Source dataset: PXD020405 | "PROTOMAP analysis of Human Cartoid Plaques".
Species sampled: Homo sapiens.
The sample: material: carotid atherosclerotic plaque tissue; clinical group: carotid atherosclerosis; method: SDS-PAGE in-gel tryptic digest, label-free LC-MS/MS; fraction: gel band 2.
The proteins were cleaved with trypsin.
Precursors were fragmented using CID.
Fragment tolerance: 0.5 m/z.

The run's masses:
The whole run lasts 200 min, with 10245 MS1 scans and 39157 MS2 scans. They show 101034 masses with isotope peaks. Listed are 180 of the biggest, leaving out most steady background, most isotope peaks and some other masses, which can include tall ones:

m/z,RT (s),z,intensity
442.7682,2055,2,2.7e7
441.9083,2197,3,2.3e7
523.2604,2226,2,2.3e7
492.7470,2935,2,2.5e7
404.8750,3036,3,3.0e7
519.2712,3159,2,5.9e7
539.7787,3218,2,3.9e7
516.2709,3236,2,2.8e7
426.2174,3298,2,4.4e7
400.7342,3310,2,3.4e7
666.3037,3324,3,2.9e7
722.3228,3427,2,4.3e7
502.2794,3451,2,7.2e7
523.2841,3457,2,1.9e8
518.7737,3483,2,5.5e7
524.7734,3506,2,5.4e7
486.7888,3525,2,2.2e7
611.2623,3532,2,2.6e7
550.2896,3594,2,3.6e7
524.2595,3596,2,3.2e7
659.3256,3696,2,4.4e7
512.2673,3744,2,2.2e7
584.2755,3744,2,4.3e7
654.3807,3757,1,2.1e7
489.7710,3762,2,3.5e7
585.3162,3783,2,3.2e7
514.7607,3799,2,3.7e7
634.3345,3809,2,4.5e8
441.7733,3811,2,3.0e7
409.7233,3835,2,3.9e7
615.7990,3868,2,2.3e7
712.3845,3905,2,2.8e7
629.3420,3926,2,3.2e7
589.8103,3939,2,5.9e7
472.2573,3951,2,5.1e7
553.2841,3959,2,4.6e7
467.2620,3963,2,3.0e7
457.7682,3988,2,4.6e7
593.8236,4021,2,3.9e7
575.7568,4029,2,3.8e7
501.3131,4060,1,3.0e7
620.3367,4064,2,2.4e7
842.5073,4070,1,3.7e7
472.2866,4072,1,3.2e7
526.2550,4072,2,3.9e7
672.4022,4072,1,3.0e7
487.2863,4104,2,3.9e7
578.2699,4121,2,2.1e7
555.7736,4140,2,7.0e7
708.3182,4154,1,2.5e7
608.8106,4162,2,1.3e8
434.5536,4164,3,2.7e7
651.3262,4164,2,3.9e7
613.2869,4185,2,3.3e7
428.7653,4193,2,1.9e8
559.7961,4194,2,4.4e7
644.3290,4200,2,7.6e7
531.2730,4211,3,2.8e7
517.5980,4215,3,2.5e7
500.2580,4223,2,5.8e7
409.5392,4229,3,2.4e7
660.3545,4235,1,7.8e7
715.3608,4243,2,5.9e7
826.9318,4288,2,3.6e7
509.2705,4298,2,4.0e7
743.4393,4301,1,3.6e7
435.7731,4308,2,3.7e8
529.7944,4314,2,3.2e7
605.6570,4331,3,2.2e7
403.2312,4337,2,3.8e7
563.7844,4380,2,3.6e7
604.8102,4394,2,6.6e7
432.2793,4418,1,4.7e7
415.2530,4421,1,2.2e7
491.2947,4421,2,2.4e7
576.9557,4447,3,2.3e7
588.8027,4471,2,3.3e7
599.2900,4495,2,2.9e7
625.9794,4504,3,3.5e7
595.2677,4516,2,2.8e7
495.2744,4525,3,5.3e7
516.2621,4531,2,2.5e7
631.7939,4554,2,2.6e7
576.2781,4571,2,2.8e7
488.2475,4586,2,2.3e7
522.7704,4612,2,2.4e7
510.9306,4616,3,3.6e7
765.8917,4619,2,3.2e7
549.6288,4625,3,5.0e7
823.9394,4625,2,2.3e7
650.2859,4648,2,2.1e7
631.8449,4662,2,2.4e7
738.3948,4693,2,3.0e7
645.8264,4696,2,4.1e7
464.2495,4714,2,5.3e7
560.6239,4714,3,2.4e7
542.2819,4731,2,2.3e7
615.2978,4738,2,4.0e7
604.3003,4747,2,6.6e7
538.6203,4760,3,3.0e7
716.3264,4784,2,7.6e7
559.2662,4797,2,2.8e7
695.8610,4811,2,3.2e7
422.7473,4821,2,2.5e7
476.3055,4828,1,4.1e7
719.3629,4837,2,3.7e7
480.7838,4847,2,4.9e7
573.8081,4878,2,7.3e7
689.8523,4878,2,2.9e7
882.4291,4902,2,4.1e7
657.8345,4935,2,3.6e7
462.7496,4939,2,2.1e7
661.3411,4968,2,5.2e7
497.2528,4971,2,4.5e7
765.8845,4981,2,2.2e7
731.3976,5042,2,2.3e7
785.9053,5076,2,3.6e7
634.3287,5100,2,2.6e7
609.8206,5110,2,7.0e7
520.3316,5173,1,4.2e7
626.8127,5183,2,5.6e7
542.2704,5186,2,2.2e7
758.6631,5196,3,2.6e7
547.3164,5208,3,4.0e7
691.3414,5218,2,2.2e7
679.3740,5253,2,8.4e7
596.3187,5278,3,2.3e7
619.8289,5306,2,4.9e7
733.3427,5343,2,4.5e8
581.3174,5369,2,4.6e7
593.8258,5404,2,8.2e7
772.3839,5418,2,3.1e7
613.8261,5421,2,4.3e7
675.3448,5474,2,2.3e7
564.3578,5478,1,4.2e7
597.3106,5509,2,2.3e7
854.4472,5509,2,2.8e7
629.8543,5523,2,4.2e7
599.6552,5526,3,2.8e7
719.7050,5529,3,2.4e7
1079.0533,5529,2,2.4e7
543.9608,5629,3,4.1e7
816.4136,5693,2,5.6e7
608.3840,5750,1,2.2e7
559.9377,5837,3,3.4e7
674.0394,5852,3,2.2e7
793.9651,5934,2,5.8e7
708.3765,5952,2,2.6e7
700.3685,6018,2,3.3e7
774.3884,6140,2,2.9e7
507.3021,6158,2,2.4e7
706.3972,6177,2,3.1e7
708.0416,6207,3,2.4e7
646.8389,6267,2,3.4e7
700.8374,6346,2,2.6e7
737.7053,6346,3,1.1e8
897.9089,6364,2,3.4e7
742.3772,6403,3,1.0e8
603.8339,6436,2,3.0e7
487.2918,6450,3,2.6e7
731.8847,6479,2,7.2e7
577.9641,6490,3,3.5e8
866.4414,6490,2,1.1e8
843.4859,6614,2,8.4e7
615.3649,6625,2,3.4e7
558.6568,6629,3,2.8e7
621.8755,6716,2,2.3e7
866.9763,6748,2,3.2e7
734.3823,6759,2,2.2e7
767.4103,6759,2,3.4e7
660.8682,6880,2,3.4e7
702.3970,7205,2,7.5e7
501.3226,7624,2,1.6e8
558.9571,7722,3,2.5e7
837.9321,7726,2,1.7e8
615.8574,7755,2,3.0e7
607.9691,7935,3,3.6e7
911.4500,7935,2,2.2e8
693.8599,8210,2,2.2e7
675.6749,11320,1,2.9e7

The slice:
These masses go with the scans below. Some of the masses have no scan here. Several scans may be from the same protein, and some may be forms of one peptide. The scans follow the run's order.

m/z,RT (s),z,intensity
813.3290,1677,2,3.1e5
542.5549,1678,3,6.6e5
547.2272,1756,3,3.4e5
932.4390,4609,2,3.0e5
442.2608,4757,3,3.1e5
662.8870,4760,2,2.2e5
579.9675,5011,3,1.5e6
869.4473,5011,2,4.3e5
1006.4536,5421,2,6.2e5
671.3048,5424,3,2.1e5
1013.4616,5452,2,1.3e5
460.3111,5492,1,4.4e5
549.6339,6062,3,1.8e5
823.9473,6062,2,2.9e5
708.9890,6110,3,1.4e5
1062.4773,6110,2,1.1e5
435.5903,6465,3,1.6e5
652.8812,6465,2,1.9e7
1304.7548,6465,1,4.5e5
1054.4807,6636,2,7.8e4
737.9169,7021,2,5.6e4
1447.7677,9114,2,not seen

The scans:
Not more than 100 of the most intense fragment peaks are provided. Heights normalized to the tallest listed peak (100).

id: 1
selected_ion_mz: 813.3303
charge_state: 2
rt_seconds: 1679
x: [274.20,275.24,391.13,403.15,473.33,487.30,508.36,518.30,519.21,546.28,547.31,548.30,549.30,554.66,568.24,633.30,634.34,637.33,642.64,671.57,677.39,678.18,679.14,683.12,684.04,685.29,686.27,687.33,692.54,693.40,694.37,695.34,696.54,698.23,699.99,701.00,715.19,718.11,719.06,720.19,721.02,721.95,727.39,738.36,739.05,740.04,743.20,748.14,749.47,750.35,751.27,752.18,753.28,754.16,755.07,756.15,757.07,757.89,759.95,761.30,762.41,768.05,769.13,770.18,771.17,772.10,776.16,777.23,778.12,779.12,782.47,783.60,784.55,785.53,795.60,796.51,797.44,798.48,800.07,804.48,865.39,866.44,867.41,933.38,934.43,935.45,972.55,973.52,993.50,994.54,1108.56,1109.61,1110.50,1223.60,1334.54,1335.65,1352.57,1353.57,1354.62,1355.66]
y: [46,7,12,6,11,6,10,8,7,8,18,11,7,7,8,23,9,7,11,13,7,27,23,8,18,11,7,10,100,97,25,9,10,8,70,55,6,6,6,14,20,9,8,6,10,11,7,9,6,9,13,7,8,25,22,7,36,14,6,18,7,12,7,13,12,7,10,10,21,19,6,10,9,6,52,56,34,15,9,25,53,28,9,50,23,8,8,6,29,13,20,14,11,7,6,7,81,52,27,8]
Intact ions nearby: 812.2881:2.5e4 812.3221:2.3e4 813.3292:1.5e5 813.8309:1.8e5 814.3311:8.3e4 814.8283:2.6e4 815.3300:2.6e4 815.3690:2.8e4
Plausible peptides:
#1 IEC(+57.02)DDKGDGSC(+57.02)DVR, confident
From: Filamin-A (FLNA, P21333) (or a close relative)
What each peak is: 274.20 y2 +VR, 549.30 y4 +C(+57.02)D, 693.40 y6 +GS, 865.39 y8 +GD, 993.50 y9 +K, 1108.56 y10 +D, 1223.60 y11 +D, 692.54 y12^2 +C(+57.02), 757.07 y13^2 +E, 403.15 b3 +IEC(+57.02), 518.30 b4 +D, 633.30 b5 +D, 761.30 b6 +K, 933.38 b8 +GD, 1352.57 b12, 1334.54 b12-H2O, 1335.65 b12-NH3, 804.48 p-H2O^2, 634.34 b5 iso1, 694.37 y6 iso1, 762.41 b6 iso1, 866.44 y8 iso1, 934.43 b8 iso1, 994.54 y9 iso1, 1109.61 y10 iso1, 1353.57 b12 iso1

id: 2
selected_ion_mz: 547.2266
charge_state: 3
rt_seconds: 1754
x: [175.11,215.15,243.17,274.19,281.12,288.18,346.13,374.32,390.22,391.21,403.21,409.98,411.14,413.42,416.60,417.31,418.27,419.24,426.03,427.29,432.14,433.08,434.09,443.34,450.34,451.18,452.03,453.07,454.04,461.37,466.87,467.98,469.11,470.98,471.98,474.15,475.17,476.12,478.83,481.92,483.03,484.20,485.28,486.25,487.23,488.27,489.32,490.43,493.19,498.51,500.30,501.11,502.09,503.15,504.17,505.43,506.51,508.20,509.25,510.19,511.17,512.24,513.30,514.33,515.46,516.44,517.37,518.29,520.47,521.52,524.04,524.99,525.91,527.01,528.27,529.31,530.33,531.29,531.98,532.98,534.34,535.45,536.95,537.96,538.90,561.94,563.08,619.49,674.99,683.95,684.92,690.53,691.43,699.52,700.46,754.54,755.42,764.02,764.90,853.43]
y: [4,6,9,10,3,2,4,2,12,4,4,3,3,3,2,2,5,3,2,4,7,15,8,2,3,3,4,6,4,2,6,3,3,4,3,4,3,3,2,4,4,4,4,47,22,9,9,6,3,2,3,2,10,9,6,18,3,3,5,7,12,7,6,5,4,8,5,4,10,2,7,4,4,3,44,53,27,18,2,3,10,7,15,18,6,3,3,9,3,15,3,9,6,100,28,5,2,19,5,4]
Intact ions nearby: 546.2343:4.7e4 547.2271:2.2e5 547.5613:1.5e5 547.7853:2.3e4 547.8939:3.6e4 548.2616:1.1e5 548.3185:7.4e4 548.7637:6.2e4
Plausible peptides: unassigned

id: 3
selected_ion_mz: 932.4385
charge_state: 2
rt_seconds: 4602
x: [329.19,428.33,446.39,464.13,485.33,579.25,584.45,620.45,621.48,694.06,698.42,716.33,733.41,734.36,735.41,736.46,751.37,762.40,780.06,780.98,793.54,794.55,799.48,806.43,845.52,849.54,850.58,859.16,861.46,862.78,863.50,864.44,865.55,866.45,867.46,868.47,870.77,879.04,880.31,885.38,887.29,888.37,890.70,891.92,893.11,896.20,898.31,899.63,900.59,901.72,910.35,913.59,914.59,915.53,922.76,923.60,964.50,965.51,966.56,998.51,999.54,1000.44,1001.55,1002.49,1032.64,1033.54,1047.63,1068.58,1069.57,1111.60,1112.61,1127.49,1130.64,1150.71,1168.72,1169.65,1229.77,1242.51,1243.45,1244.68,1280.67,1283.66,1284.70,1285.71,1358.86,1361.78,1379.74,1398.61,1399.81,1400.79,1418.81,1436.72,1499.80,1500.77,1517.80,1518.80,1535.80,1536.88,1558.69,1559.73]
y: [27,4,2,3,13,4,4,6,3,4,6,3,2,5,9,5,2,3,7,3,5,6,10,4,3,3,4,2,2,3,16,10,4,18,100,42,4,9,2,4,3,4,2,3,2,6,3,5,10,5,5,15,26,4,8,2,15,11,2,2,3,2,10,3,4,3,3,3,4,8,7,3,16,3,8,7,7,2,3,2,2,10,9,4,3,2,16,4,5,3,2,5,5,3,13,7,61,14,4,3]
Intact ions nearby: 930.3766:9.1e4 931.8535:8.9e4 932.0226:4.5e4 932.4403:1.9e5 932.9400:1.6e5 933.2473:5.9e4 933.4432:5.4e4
Plausible peptides:
#1 TADM(+15.99)AEVETTTNVGVPGR, confident
From: Sushi, nidogen and EGF-like domain-containing protein 1 (SNED1, Q8TER0)
What each peak is: 329.19 y3 +PGR, 428.33 y4 +V, 485.33 y5 +G, 584.45 y6 +V, 698.42 y7 +N, 799.48 y8 +T, 900.59 y9 +T, 1001.55 y10 +T, 1130.64 y11 +E, 1229.77 y12 +V, 1358.86 y13 +E, 734.36 b7, 863.50 b8 +E, 964.50 b9 +T, 1280.67 b12 +TTN, 1379.74 b13 +V, 1436.72 b14 +G, 1535.80 b15 +V, 716.33 b7-H2O, 1517.80 b15-H2O, 864.44 b8 iso1, 901.72 y9 iso1, 965.51 b9 iso1, 1002.49 y10 iso1, 1536.88 b15 iso1

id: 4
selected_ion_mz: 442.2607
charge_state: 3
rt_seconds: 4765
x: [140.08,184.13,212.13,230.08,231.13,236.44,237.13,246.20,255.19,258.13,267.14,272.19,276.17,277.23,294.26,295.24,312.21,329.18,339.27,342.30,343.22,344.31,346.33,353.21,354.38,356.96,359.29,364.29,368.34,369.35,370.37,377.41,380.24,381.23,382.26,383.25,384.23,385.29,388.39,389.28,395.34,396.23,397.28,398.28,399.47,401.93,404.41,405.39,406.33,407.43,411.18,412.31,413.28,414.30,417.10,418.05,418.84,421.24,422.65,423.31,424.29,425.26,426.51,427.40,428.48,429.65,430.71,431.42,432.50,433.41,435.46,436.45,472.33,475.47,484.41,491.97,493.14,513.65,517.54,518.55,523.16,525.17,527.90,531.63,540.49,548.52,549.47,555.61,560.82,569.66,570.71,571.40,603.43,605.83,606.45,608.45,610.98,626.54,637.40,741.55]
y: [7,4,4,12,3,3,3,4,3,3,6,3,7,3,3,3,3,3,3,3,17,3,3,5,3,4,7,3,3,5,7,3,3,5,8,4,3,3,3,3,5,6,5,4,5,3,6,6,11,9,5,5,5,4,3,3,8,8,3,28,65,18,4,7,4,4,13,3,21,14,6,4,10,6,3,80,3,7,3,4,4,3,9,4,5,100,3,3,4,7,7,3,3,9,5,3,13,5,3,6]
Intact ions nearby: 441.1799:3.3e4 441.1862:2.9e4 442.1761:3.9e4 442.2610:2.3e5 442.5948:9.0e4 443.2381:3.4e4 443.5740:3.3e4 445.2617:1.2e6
Plausible peptides:
#1 NDISRPAVLLAR, confident
From: Sushi, nidogen and EGF-like domain-containing protein 1 (SNED1, Q8TER0)
What each peak is: 246.20 y2 +AR, 359.29 y3 +L, 472.33 y4 +L, 571.40 y5 +V, 491.97 y9^2, 548.52 y10^2 +I, 605.83 y11^2 +D, 230.08 b2 +ND, 343.22 b3 +I

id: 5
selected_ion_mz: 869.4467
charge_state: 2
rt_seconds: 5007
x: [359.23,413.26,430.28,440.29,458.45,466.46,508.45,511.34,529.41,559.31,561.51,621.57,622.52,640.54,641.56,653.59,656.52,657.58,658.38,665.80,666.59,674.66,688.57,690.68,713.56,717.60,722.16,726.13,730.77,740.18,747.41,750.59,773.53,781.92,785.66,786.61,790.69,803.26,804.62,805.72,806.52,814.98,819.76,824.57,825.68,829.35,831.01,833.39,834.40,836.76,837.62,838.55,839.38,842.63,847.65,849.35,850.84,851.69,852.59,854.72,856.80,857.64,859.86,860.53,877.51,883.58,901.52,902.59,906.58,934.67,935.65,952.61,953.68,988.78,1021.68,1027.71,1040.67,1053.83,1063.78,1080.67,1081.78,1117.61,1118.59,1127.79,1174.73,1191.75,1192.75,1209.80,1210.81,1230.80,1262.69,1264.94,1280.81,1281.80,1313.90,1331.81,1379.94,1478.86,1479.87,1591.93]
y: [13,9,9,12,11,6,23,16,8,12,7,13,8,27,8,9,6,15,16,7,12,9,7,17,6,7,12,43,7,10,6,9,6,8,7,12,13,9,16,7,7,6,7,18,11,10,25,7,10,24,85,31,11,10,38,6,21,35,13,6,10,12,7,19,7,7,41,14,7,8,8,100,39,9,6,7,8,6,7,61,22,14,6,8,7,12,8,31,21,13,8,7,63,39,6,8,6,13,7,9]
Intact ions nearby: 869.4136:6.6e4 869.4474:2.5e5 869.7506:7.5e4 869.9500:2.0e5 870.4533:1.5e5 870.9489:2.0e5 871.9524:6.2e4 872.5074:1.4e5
Plausible peptides:
#1 TGEAVAEKDSEITFIK, confident
From: Complement C5 (C5, P01031)
What each peak is: 508.45 y4, 621.57 y5 +I, 750.59 y6 +E, 837.62 y7 +S, 952.61 y8 +D, 1080.67 y9 +K, 1209.80 y10 +E, 1280.81 y11 +A, 1379.94 y12 +V, 690.68 y12^2, 726.13 y13^2 +A, 790.69 y14^2 +E, 359.23 b4, 458.45 b5 +V, 529.41 b6 +A, 658.38 b7 +E, 786.61 b8 +K, 901.52 b9 +D, 1117.61 b11 +SE, 559.31 b11^2, 1230.80 b12 +I, 1331.81 b13 +T, 666.59 b13^2, 1478.86 b14 +F, 740.18 b14^2, 1591.93 b15 +I, 934.67 y8-H2O, 1191.75 y10-H2O, 1262.69 y11-H2O, 440.29 b5-H2O, 511.34 b6-H2O, 883.58 b9-H2O, 430.28 a5, 860.53 p-H2O^2, 838.55 y7 iso1, 902.59 b9 iso1, 953.68 y8 iso1, 1081.78 y9 iso1, 1118.59 b11 iso1, 1210.81 y10 iso1, 1281.80 y11 iso1, 1479.87 b14 iso1

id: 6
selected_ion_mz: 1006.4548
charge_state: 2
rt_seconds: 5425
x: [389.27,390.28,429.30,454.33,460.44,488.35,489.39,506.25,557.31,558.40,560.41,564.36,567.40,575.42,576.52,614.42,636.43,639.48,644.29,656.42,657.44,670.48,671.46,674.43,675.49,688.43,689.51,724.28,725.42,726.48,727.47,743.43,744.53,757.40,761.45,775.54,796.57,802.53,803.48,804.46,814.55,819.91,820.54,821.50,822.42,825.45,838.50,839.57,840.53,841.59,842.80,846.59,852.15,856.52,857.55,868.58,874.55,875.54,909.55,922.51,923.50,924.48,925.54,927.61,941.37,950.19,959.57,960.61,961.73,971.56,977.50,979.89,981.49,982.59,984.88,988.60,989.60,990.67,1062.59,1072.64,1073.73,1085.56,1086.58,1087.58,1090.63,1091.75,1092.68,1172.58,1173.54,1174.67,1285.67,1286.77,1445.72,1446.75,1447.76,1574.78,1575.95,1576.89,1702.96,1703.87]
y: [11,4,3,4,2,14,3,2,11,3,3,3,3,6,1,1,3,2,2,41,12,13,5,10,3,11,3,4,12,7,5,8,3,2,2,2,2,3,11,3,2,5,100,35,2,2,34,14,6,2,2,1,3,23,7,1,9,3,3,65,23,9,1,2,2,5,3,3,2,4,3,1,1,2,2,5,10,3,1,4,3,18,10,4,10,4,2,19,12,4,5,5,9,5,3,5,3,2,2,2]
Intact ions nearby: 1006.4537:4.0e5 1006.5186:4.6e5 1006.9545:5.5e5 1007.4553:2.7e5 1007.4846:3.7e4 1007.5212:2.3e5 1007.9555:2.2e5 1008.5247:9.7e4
Plausible peptides:
#1 LPVQEC(+57.02)LSYPTC(+57.02)TQC(+57.02)R, probable
#2 LPVQEC(+57.02)LSYTPC(+57.02)TQC(+57.02)R, unlikely
From: Plexin-B2 (PLXNB2, O15031)
What each peak is, taking the likeliest candidate: 564.36 y4, 724.28 y5 +C(+57.02), 825.45 y6 +T, 922.51 y7 +P, 1085.56 y8 +Y, 1172.58 y9 +S, 1285.67 y10 +L, 1445.72 y11 +C(+57.02), 1574.78 y12 +E, 852.15 y13^2 +Q, 950.19 y15^2 +PV, 567.40 b5, 927.61 b8 +C(+57.02)LS, 1090.63 b9 +Y, 909.55 b8-H2O, 1072.64 b9-H2O, 923.50 y7 iso1, 1086.58 y8 iso1, 1091.75 b9 iso1, 1173.54 y9 iso1, 1286.77 y10 iso1, 1446.75 y11 iso1, 1575.95 y12 iso1

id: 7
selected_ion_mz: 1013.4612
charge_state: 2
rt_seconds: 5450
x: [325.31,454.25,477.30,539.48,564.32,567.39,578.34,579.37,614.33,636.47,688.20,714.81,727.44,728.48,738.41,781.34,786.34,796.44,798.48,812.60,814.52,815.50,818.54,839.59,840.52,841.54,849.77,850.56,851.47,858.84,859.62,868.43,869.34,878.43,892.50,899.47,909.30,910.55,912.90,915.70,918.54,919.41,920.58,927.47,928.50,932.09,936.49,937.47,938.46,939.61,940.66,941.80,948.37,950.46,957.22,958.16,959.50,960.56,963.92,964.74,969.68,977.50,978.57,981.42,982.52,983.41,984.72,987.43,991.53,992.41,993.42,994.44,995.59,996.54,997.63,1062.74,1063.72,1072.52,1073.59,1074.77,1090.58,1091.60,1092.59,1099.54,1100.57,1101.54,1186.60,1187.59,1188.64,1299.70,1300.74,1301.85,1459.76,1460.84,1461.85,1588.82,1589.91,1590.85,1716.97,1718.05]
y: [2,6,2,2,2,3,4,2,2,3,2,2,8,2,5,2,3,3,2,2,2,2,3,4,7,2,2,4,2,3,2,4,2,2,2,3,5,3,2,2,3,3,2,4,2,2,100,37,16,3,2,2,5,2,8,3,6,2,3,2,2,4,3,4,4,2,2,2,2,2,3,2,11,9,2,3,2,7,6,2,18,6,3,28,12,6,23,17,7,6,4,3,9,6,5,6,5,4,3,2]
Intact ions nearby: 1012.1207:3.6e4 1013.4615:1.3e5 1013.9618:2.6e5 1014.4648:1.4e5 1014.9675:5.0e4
Against scan 6, the neutral mass is about 14.01 Da heavier. The peaks in common include that scan's b5, b8 and b9. Shifted by that mass: scan 6's y4 to 578.34, y5 to 738.41, y7 to 936.49, y8 to 1099.54, y9 to 1186.60.
Plausible peptides:
#1 LPVQEC(+57.02)LSYPTC(+57.02)TQC(+71.04)R, likely
From: Plexin-B2 (PLXNB2, O15031), if the peptide is right
What each peak is: 477.30 y3 +QC(+71.04)R, 578.34 y4 +T, 738.41 y5 +C(+57.02), 936.49 y7 +PT, 1099.54 y8 +Y, 1186.60 y9 +S, 1299.70 y10 +L, 1459.76 y11 +C(+57.02), 1588.82 y12 +E, 567.39 b5, 727.44 b6 +C(+57.02), 840.52 b7 +L, 927.47 b8 +S, 1090.58 b9 +Y, 918.54 y7-H2O, 919.41 y7-NH3, 910.55 b8-NH3, 1072.52 b9-H2O, 812.60 a7, 579.37 y4 iso1, 728.48 b6 iso1, 841.54 b7 iso1, 928.50 b8 iso1, 937.47 y7 iso1, 1091.60 b9 iso1, 1100.57 y8 iso1, 1300.74 y10 iso1, 1460.84 y11 iso1, 1589.91 y12 iso1

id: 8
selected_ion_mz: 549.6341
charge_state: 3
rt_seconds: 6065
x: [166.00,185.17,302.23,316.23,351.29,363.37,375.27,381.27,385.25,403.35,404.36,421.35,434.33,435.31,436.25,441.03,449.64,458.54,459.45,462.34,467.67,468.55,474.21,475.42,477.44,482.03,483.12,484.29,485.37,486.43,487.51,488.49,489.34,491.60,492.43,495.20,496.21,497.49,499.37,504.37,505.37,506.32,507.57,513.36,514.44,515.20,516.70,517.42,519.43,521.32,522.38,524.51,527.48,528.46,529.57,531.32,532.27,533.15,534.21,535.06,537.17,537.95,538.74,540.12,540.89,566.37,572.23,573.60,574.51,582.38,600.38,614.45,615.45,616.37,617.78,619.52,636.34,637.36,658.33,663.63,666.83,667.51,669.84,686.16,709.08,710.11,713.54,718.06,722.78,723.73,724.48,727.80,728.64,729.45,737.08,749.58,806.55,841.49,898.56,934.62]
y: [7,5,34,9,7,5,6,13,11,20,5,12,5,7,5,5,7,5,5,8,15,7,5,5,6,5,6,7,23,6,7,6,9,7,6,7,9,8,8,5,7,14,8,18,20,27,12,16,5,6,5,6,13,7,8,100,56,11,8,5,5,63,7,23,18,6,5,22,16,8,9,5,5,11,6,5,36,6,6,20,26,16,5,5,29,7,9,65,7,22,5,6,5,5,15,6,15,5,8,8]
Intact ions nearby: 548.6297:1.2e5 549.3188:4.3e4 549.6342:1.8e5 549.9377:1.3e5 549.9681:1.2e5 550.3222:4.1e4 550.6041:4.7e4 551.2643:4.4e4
Plausible peptides:
#1 VITGQTLQGLSNLM(+15.99)R, confident
From: Matrix-remodeling-associated protein 5 (MXRA5, Q9NR99)
What each peak is: 435.31 y3 +LM(+15.99)R, 636.34 y5 +SN, 806.55 y7 +GL, 934.62 y8 +Q, 467.67 y8^2, 667.51 y12^2, 718.06 y13^2 +T, 499.37 b5, 600.38 b6 +T, 713.54 b7 +L, 841.49 b8 +Q, 421.35 b8^2, 898.56 b9 +G, 506.32 b10^2 +L, 663.63 b13^2 +SNL, 737.08 b14^2 +M(+15.99), 531.32 y4-H2O, 582.38 b6-H2O, 185.17 a2, 637.36 y5 iso1

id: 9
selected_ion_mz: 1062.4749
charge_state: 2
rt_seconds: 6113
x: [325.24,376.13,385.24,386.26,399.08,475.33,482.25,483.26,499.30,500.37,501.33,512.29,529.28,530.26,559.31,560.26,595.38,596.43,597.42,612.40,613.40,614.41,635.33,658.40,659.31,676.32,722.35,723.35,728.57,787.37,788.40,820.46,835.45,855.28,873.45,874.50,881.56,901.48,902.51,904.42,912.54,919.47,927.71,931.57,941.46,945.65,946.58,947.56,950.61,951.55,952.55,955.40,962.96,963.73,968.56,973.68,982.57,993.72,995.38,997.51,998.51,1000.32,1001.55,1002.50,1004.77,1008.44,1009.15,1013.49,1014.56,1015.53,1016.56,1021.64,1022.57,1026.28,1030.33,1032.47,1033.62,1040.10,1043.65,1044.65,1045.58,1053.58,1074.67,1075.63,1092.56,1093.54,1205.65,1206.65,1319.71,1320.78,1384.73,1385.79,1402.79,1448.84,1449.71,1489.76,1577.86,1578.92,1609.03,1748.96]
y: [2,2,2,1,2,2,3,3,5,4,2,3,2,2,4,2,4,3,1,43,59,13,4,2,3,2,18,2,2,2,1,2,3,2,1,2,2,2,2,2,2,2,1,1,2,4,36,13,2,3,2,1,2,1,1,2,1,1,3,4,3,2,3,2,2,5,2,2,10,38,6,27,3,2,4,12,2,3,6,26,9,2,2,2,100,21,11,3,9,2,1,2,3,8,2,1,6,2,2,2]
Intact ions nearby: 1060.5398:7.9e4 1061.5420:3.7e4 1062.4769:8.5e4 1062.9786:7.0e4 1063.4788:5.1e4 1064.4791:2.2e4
Plausible peptides:
#1 QAM(+15.99)SLEENLPC(+57.02)ISC(+57.02)VSNR, confident
From: Plexin-B2 (PLXNB2, O15031)
What each peak is: 376.13 y3 +SNR, 475.33 y4 +V, 635.33 y5 +C(+57.02), 722.35 y6 +S, 835.45 y7 +I, 995.38 y8 +C(+57.02), 1092.56 y9 +P, 1205.65 y10 +L, 1319.71 y11 +N, 1448.84 y12 +E, 1577.86 y13 +E, 919.47 b8, 1032.47 b9 +L, 1402.79 b12 +PC(+57.02)I, 1489.76 b13 +S, 1074.67 y9-H2O, 1075.63 y9-NH3, 659.31 b6-NH3, 902.51 b8-NH3, 1014.56 b9-H2O, 1015.53 b9-NH3, 1053.58 p-H2O^2, 723.35 y6 iso1, 1016.56 b9-NH3 iso1, 1033.62 b9 iso1, 1093.54 y9 iso1, 1206.65 y10 iso1, 1320.78 y11 iso1, 1449.71 y12 iso1, 1578.92 y13 iso1

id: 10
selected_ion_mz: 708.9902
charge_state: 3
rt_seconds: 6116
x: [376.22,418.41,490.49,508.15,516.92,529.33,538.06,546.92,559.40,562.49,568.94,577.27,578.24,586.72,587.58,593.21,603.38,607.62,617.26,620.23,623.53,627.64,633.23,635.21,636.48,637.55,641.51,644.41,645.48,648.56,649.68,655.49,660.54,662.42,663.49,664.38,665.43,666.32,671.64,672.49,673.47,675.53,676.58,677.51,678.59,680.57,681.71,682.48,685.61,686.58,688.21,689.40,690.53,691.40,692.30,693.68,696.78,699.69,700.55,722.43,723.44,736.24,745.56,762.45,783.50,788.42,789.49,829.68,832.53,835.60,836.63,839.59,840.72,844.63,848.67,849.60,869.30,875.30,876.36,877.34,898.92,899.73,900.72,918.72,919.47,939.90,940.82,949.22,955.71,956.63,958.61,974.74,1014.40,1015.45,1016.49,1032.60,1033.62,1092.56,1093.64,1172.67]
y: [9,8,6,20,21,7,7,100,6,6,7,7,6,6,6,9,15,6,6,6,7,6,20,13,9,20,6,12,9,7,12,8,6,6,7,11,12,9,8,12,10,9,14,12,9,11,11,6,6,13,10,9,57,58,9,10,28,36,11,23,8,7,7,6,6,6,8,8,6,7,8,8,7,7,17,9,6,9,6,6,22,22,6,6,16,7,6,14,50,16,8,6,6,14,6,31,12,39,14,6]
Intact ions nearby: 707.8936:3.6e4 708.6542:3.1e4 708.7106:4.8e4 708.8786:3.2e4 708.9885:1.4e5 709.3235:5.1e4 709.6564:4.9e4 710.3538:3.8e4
Plausible peptides:
#1 QAM(+15.99)SLEENLPC(+57.02)ISC(+57.02)VSNR at M+1, confident
From: Plexin-B2 (PLXNB2, O15031)
What each peak is: 376.22 y3 +SNR, 635.21 y5 +C(+57.02)V, 722.43 y6 +S, 835.60 y7 +I, 418.41 y7^2, 1092.56 y9 +PC(+57.02), 546.92 y9^2, 603.38 y10^2 +L, 660.54 y11^2 +N, 789.49 y13^2 +EE, 919.47 b8, 1032.60 b9 +L, 516.92 b9^2, 875.30 b15^2, 529.33 b5-H2O, 788.42 b7-NH3, 723.44 y6 iso1, 1033.62 b9 iso1, 1093.64 y9 iso1

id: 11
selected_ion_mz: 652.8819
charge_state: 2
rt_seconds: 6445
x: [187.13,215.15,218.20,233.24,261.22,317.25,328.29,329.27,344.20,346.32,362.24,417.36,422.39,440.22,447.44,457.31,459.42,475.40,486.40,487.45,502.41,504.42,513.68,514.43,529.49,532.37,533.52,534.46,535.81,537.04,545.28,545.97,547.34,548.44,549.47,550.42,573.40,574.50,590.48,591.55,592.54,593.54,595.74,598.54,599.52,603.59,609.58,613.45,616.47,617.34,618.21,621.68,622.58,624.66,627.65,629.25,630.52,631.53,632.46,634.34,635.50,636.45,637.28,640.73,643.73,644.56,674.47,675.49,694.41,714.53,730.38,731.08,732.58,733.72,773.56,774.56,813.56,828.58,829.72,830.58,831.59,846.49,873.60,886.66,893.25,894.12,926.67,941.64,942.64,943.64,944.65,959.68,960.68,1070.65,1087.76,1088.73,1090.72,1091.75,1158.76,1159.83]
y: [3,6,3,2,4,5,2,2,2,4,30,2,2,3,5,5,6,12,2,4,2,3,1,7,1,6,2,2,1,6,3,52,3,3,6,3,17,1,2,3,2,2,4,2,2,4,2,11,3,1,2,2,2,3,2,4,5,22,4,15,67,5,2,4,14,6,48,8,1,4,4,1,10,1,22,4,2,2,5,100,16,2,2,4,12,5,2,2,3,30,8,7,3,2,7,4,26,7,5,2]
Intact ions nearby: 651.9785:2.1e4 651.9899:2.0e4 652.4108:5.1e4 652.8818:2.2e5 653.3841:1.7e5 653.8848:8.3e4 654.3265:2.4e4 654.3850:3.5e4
Plausible peptides:
#1 TLFLGVTNLQAK, confident
From: Collagen alpha-1(XIV) chain (COL14A1, Q05707)
What each peak is: 218.20 y2 +AK, 346.32 y3 +Q, 459.42 y4 +L, 573.40 y5 +N, 674.47 y6 +T, 773.56 y7 +V, 830.58 y8 +G, 943.64 y9 +L, 1090.72 y10 +F, 545.97 y10^2, 215.15 b2 +TL, 362.24 b3 +F, 475.40 b4 +L, 532.37 b5 +G, 631.53 b6 +V, 732.58 b7 +T, 846.49 b8 +N, 959.68 b9 +L, 1087.76 b10 +Q, 1158.76 b11 +A, 328.29 y3-H2O, 813.56 y8-NH3, 457.31 b4-H2O, 514.43 b5-H2O, 613.45 b6-H2O, 714.53 b7-H2O, 828.58 b8-H2O, 942.64 b9-NH3, 1070.65 b10-NH3, 447.44 a4, 504.42 a5, 643.73 p-H2O^2, 533.52 b5 iso1, 574.50 y5 iso1, 632.46 b6 iso1, 675.49 y6 iso1, 733.72 b7 iso1, 774.56 y7 iso1, 831.59 y8 iso1, 944.65 y9 iso1, 960.68 b9 iso1, 1088.73 b10 iso1, 1091.75 y10 iso1, 1159.83 b11 iso1

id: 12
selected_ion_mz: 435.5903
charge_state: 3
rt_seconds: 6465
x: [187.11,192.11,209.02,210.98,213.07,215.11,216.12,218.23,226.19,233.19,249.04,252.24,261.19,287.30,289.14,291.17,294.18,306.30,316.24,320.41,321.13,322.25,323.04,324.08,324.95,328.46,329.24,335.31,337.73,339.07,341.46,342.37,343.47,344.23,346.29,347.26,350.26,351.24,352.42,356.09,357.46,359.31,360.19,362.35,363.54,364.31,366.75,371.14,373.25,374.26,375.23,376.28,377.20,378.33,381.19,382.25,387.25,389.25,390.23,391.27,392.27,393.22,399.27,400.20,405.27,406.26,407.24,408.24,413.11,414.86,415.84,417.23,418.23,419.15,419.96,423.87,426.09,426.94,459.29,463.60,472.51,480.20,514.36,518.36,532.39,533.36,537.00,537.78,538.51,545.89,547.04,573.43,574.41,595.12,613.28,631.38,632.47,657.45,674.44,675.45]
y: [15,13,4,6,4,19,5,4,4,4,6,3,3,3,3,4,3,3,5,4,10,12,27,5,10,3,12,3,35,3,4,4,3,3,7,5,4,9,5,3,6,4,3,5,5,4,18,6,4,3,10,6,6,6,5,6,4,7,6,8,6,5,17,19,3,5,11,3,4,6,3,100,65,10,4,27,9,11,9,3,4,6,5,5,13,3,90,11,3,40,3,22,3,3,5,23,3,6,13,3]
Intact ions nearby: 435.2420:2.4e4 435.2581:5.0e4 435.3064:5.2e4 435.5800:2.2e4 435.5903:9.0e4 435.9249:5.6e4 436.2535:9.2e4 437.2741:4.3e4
The same neutral mass as scan 11, at another charge and at about the same time. Shared peaks include scan 11's b5, b6, y2, y3, y4, y5, y6 and y10^2.
Plausible peptides:
#1 TLFLGVTNLQAK, confident
From: Collagen alpha-1(XIV) chain (COL14A1, Q05707)
What each peak is: 218.23 y2 +AK, 346.29 y3 +Q, 459.29 y4 +L, 573.43 y5 +N, 674.44 y6 +T, 337.73 y6^2, 545.89 y10^2, 215.11 b2 +TL, 362.35 b3 +F, 532.39 b5 +LG, 631.38 b6 +V, 366.75 b7^2 +T, 423.87 b8^2 +N, 537.00 y10-H2O^2, 187.11 a2, 533.36 b5 iso1, 574.41 y5 iso1, 632.47 b6 iso1, 675.45 y6 iso1

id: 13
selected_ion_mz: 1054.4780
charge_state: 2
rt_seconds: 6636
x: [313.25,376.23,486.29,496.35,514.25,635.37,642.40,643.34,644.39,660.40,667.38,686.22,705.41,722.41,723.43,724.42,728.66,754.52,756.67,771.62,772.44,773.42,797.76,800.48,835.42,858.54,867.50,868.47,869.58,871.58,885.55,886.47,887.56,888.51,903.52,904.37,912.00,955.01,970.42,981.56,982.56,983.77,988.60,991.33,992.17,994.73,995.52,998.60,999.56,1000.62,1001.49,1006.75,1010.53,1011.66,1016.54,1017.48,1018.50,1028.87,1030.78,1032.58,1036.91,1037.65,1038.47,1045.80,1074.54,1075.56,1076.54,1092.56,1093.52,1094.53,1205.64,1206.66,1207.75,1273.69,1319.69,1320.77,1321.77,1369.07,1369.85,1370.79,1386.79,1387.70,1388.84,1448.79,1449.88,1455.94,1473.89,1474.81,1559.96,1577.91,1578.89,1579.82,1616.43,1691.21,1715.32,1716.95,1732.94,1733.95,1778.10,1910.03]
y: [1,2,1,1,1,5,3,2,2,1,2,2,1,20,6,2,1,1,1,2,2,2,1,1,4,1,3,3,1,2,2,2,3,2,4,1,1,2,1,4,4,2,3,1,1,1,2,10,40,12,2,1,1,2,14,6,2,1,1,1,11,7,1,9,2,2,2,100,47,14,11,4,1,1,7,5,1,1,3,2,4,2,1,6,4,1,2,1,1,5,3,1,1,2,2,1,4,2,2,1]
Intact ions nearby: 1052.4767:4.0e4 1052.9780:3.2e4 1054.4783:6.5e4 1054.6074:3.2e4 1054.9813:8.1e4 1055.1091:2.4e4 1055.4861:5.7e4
Compared with scan 9, the neutral mass is about 15.99 Da lighter. The peaks in common include that scan's y6, y7, y8, y9, y10, y11, y12 and y13. Moved by the same mass: scan 9's b8 to 903.52, b9 to 1016.54, b12 to 1386.79, b13 to 1473.89.
Plausible peptides:
#1 QAMSLEENLPC(+57.02)ISC(+57.02)VSNR, confident
From: Plexin-B2 (PLXNB2, O15031)
What each peak is: 376.23 y3 +SNR, 635.37 y5 +C(+57.02)V, 722.41 y6 +S, 835.42 y7 +I, 995.52 y8 +C(+57.02), 1092.56 y9 +P, 1205.64 y10 +L, 1319.69 y11 +N, 1448.79 y12 +E, 1577.91 y13 +E, 955.01 y16^2 +MSL, 903.52 b8, 1016.54 b9 +L, 1386.79 b12 +PC(+57.02)I, 1473.89 b13 +S, 1732.94 b15 +C(+57.02)V, 1075.56 y9-NH3, 981.56 y17-H2O^2, 642.40 b6-H2O, 885.55 b8-H2O, 886.47 b8-NH3, 998.60 b9-H2O, 999.56 b9-NH3, 988.60 a9, 1045.80 p-H2O^2, 723.43 y6 iso1, 904.37 b8 iso1, 1000.62 b9-NH3 iso1, 1017.48 b9 iso1, 1076.54 y9-NH3 iso1, 1093.52 y9 iso1, 1206.66 y10 iso1, 1320.77 y11 iso1, 1387.70 b12 iso1, 1449.88 y12 iso1, 1474.81 b13 iso1, 1578.89 y13 iso1, 1733.95 b15 iso1

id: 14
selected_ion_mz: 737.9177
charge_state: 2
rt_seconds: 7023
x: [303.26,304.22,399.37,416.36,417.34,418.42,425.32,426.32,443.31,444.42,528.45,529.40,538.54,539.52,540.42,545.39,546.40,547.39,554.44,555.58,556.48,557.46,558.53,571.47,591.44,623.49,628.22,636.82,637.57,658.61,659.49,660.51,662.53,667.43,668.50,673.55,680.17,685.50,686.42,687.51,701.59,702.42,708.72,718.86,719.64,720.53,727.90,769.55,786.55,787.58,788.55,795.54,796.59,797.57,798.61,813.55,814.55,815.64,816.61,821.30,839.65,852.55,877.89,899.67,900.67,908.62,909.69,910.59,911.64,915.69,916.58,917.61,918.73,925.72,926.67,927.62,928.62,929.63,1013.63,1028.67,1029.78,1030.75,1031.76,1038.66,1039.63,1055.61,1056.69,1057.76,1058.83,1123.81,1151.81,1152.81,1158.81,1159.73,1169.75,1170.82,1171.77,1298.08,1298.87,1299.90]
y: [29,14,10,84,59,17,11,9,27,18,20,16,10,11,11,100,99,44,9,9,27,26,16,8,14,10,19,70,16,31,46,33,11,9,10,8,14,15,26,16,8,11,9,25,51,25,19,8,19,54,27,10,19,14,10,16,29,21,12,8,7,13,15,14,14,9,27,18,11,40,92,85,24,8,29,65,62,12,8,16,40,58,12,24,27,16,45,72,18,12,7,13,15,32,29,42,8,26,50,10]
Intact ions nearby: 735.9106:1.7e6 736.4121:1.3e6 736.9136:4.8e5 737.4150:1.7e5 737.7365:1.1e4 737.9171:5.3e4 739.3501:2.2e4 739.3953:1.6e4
Plausible peptides:
#1 NEISELTRLIQR at M+3, probable
From: Keratin, type II cytoskeletal 73 (KRT73, Q86Y46) (or a close relative), a common contaminant
What each peak is: 303.26 y2 +QR, 416.36 y3 +I, 529.40 y4 +L, 685.50 y5 +R, 786.55 y6 +T, 899.67 y7 +L, 1028.67 y8 +E, 686.42 b6, 787.58 b7 +T, 1056.69 b9 +RL, 1169.75 b10 +I, 1038.66 b9-H2O, 1039.63 b9-NH3, 1151.81 b10-H2O, 545.39 a5, 668.50 y5-NH3 or b6-H2O, 769.55 y6-NH3 or b7-H2O, 687.51 b6 iso1, 788.55 b7 iso1

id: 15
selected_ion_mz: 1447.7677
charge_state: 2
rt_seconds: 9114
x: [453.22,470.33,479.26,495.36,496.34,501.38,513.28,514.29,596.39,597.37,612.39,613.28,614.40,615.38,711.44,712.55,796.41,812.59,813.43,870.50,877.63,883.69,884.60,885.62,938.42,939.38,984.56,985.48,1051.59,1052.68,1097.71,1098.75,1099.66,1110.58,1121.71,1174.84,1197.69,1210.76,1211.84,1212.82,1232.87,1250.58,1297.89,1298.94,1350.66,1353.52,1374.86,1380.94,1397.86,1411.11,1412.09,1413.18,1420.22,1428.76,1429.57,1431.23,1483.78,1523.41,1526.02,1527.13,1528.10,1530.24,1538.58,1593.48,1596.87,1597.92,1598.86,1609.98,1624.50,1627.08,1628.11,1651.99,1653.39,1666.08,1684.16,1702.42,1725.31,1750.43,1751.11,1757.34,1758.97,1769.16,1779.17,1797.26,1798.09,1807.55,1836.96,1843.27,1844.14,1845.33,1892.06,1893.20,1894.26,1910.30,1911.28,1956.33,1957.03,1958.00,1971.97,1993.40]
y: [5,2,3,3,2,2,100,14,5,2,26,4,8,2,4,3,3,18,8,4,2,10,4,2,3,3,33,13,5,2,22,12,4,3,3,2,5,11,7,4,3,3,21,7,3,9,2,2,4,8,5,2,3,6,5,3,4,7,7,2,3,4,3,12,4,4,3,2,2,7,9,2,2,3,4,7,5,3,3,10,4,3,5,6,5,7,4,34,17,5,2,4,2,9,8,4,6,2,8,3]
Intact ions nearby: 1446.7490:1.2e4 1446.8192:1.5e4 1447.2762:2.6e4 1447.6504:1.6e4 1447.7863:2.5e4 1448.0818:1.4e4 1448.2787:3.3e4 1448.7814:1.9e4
Plausible peptides:
#1 VGSAADIPIN(+0.98)ISETDLSLLTATVVPPSGR, possible
#2 VGSAADIPINISETDLSLLTATVVPPSGR at M+1, unlikely
From: Filamin-A (FLNA, P21333), if the peptide is right
What each peak is, taking the likeliest candidate: 513.28 y5, 612.39 y6 +V, 812.59 y8 +TV, 883.69 y9 +A, 984.56 y10 +T, 1097.71 y11 +L, 1210.76 y12 +L, 1297.89 y13 +S, 1526.02 y15 +DL, 1627.08 y16 +T, 1843.27 y18 +SE, 501.38 b6, 614.40 b7 +I, 495.36 y5-H2O, 1609.98 y16-NH3, 596.39 b7-H2O, 1121.71 b12-H2O, 1250.58 b13-H2O, 1893.20 b19-H2O, 514.29 y5 iso1, 597.37 b7-H2O iso1, 613.28 y6 iso1, 615.38 b7 iso1, 813.43 y8 iso1, 884.60 y9 iso1, 985.48 y10 iso1, 1098.75 y11 iso1, 1211.84 y12 iso1, 1298.94 y13 iso1, 1527.13 y15 iso1, 1628.11 y16 iso1, 1844.14 y18 iso1, 1894.26 b19-H2O iso1

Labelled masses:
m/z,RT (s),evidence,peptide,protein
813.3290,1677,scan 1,IEC(+57.02)DDKGDGSC(+57.02)DVR,FLNA (or a close relative)
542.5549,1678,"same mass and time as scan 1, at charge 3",IEC(+57.02)DDKGDGSC(+57.02)DVR,FLNA (or a close relative)
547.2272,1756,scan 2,unknown,-
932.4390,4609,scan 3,TADM(+15.99)AEVETTTNVGVPGR,SNED1
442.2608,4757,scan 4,NDISRPAVLLAR,SNED1
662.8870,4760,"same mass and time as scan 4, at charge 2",NDISRPAVLLAR,SNED1
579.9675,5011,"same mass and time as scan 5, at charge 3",TGEAVAEKDSEITFIK,C5
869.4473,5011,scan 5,TGEAVAEKDSEITFIK,C5
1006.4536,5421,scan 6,LPVQEC(+57.02)LSYPTC(+57.02)TQC(+57.02)R,PLXNB2
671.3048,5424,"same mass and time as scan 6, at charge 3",LPVQEC(+57.02)LSYPTC(+57.02)TQC(+57.02)R,PLXNB2
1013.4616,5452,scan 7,LPVQEC(+57.02)LSYPTC(+57.02)TQC(+71.04)R (uncertain),"PLXNB2, if the peptide is right"
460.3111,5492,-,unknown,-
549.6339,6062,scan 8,VITGQTLQGLSNLM(+15.99)R,MXRA5
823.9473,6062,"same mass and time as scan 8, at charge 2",VITGQTLQGLSNLM(+15.99)R,MXRA5
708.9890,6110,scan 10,QAM(+15.99)SLEENLPC(+57.02)ISC(+57.02)VSNR at M+1,PLXNB2
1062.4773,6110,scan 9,QAM(+15.99)SLEENLPC(+57.02)ISC(+57.02)VSNR,PLXNB2
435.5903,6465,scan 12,TLFLGVTNLQAK,COL14A1
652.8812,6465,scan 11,TLFLGVTNLQAK,COL14A1
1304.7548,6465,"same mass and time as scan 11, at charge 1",TLFLGVTNLQAK,COL14A1
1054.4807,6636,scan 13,QAMSLEENLPC(+57.02)ISC(+57.02)VSNR,PLXNB2
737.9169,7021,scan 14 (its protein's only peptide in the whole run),NEISELTRLIQR at M+3,"KRT73 (or a close relative), a contaminant (rests on one peptide)"
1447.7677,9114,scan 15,VGSAADIPIN(+0.98)ISETDLSLLTATVVPPSGR (only a guess),"FLNA, if the peptide is right"

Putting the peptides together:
- Scans 3 and 4: 2 peptides of Sushi, nidogen and EGF-like domain-containing protein 1 (SNED1, Q8TER0). These scans cover residues 233-250 and 991-1002 of its 1413 residues.
- Scans 6, 9, 10 and 13: 2 peptides of Plexin-B2 (PLXNB2, O15031). These scans cover residues 464-479 and 617-634 of its 1838 residues. Scan 7 may belong here too.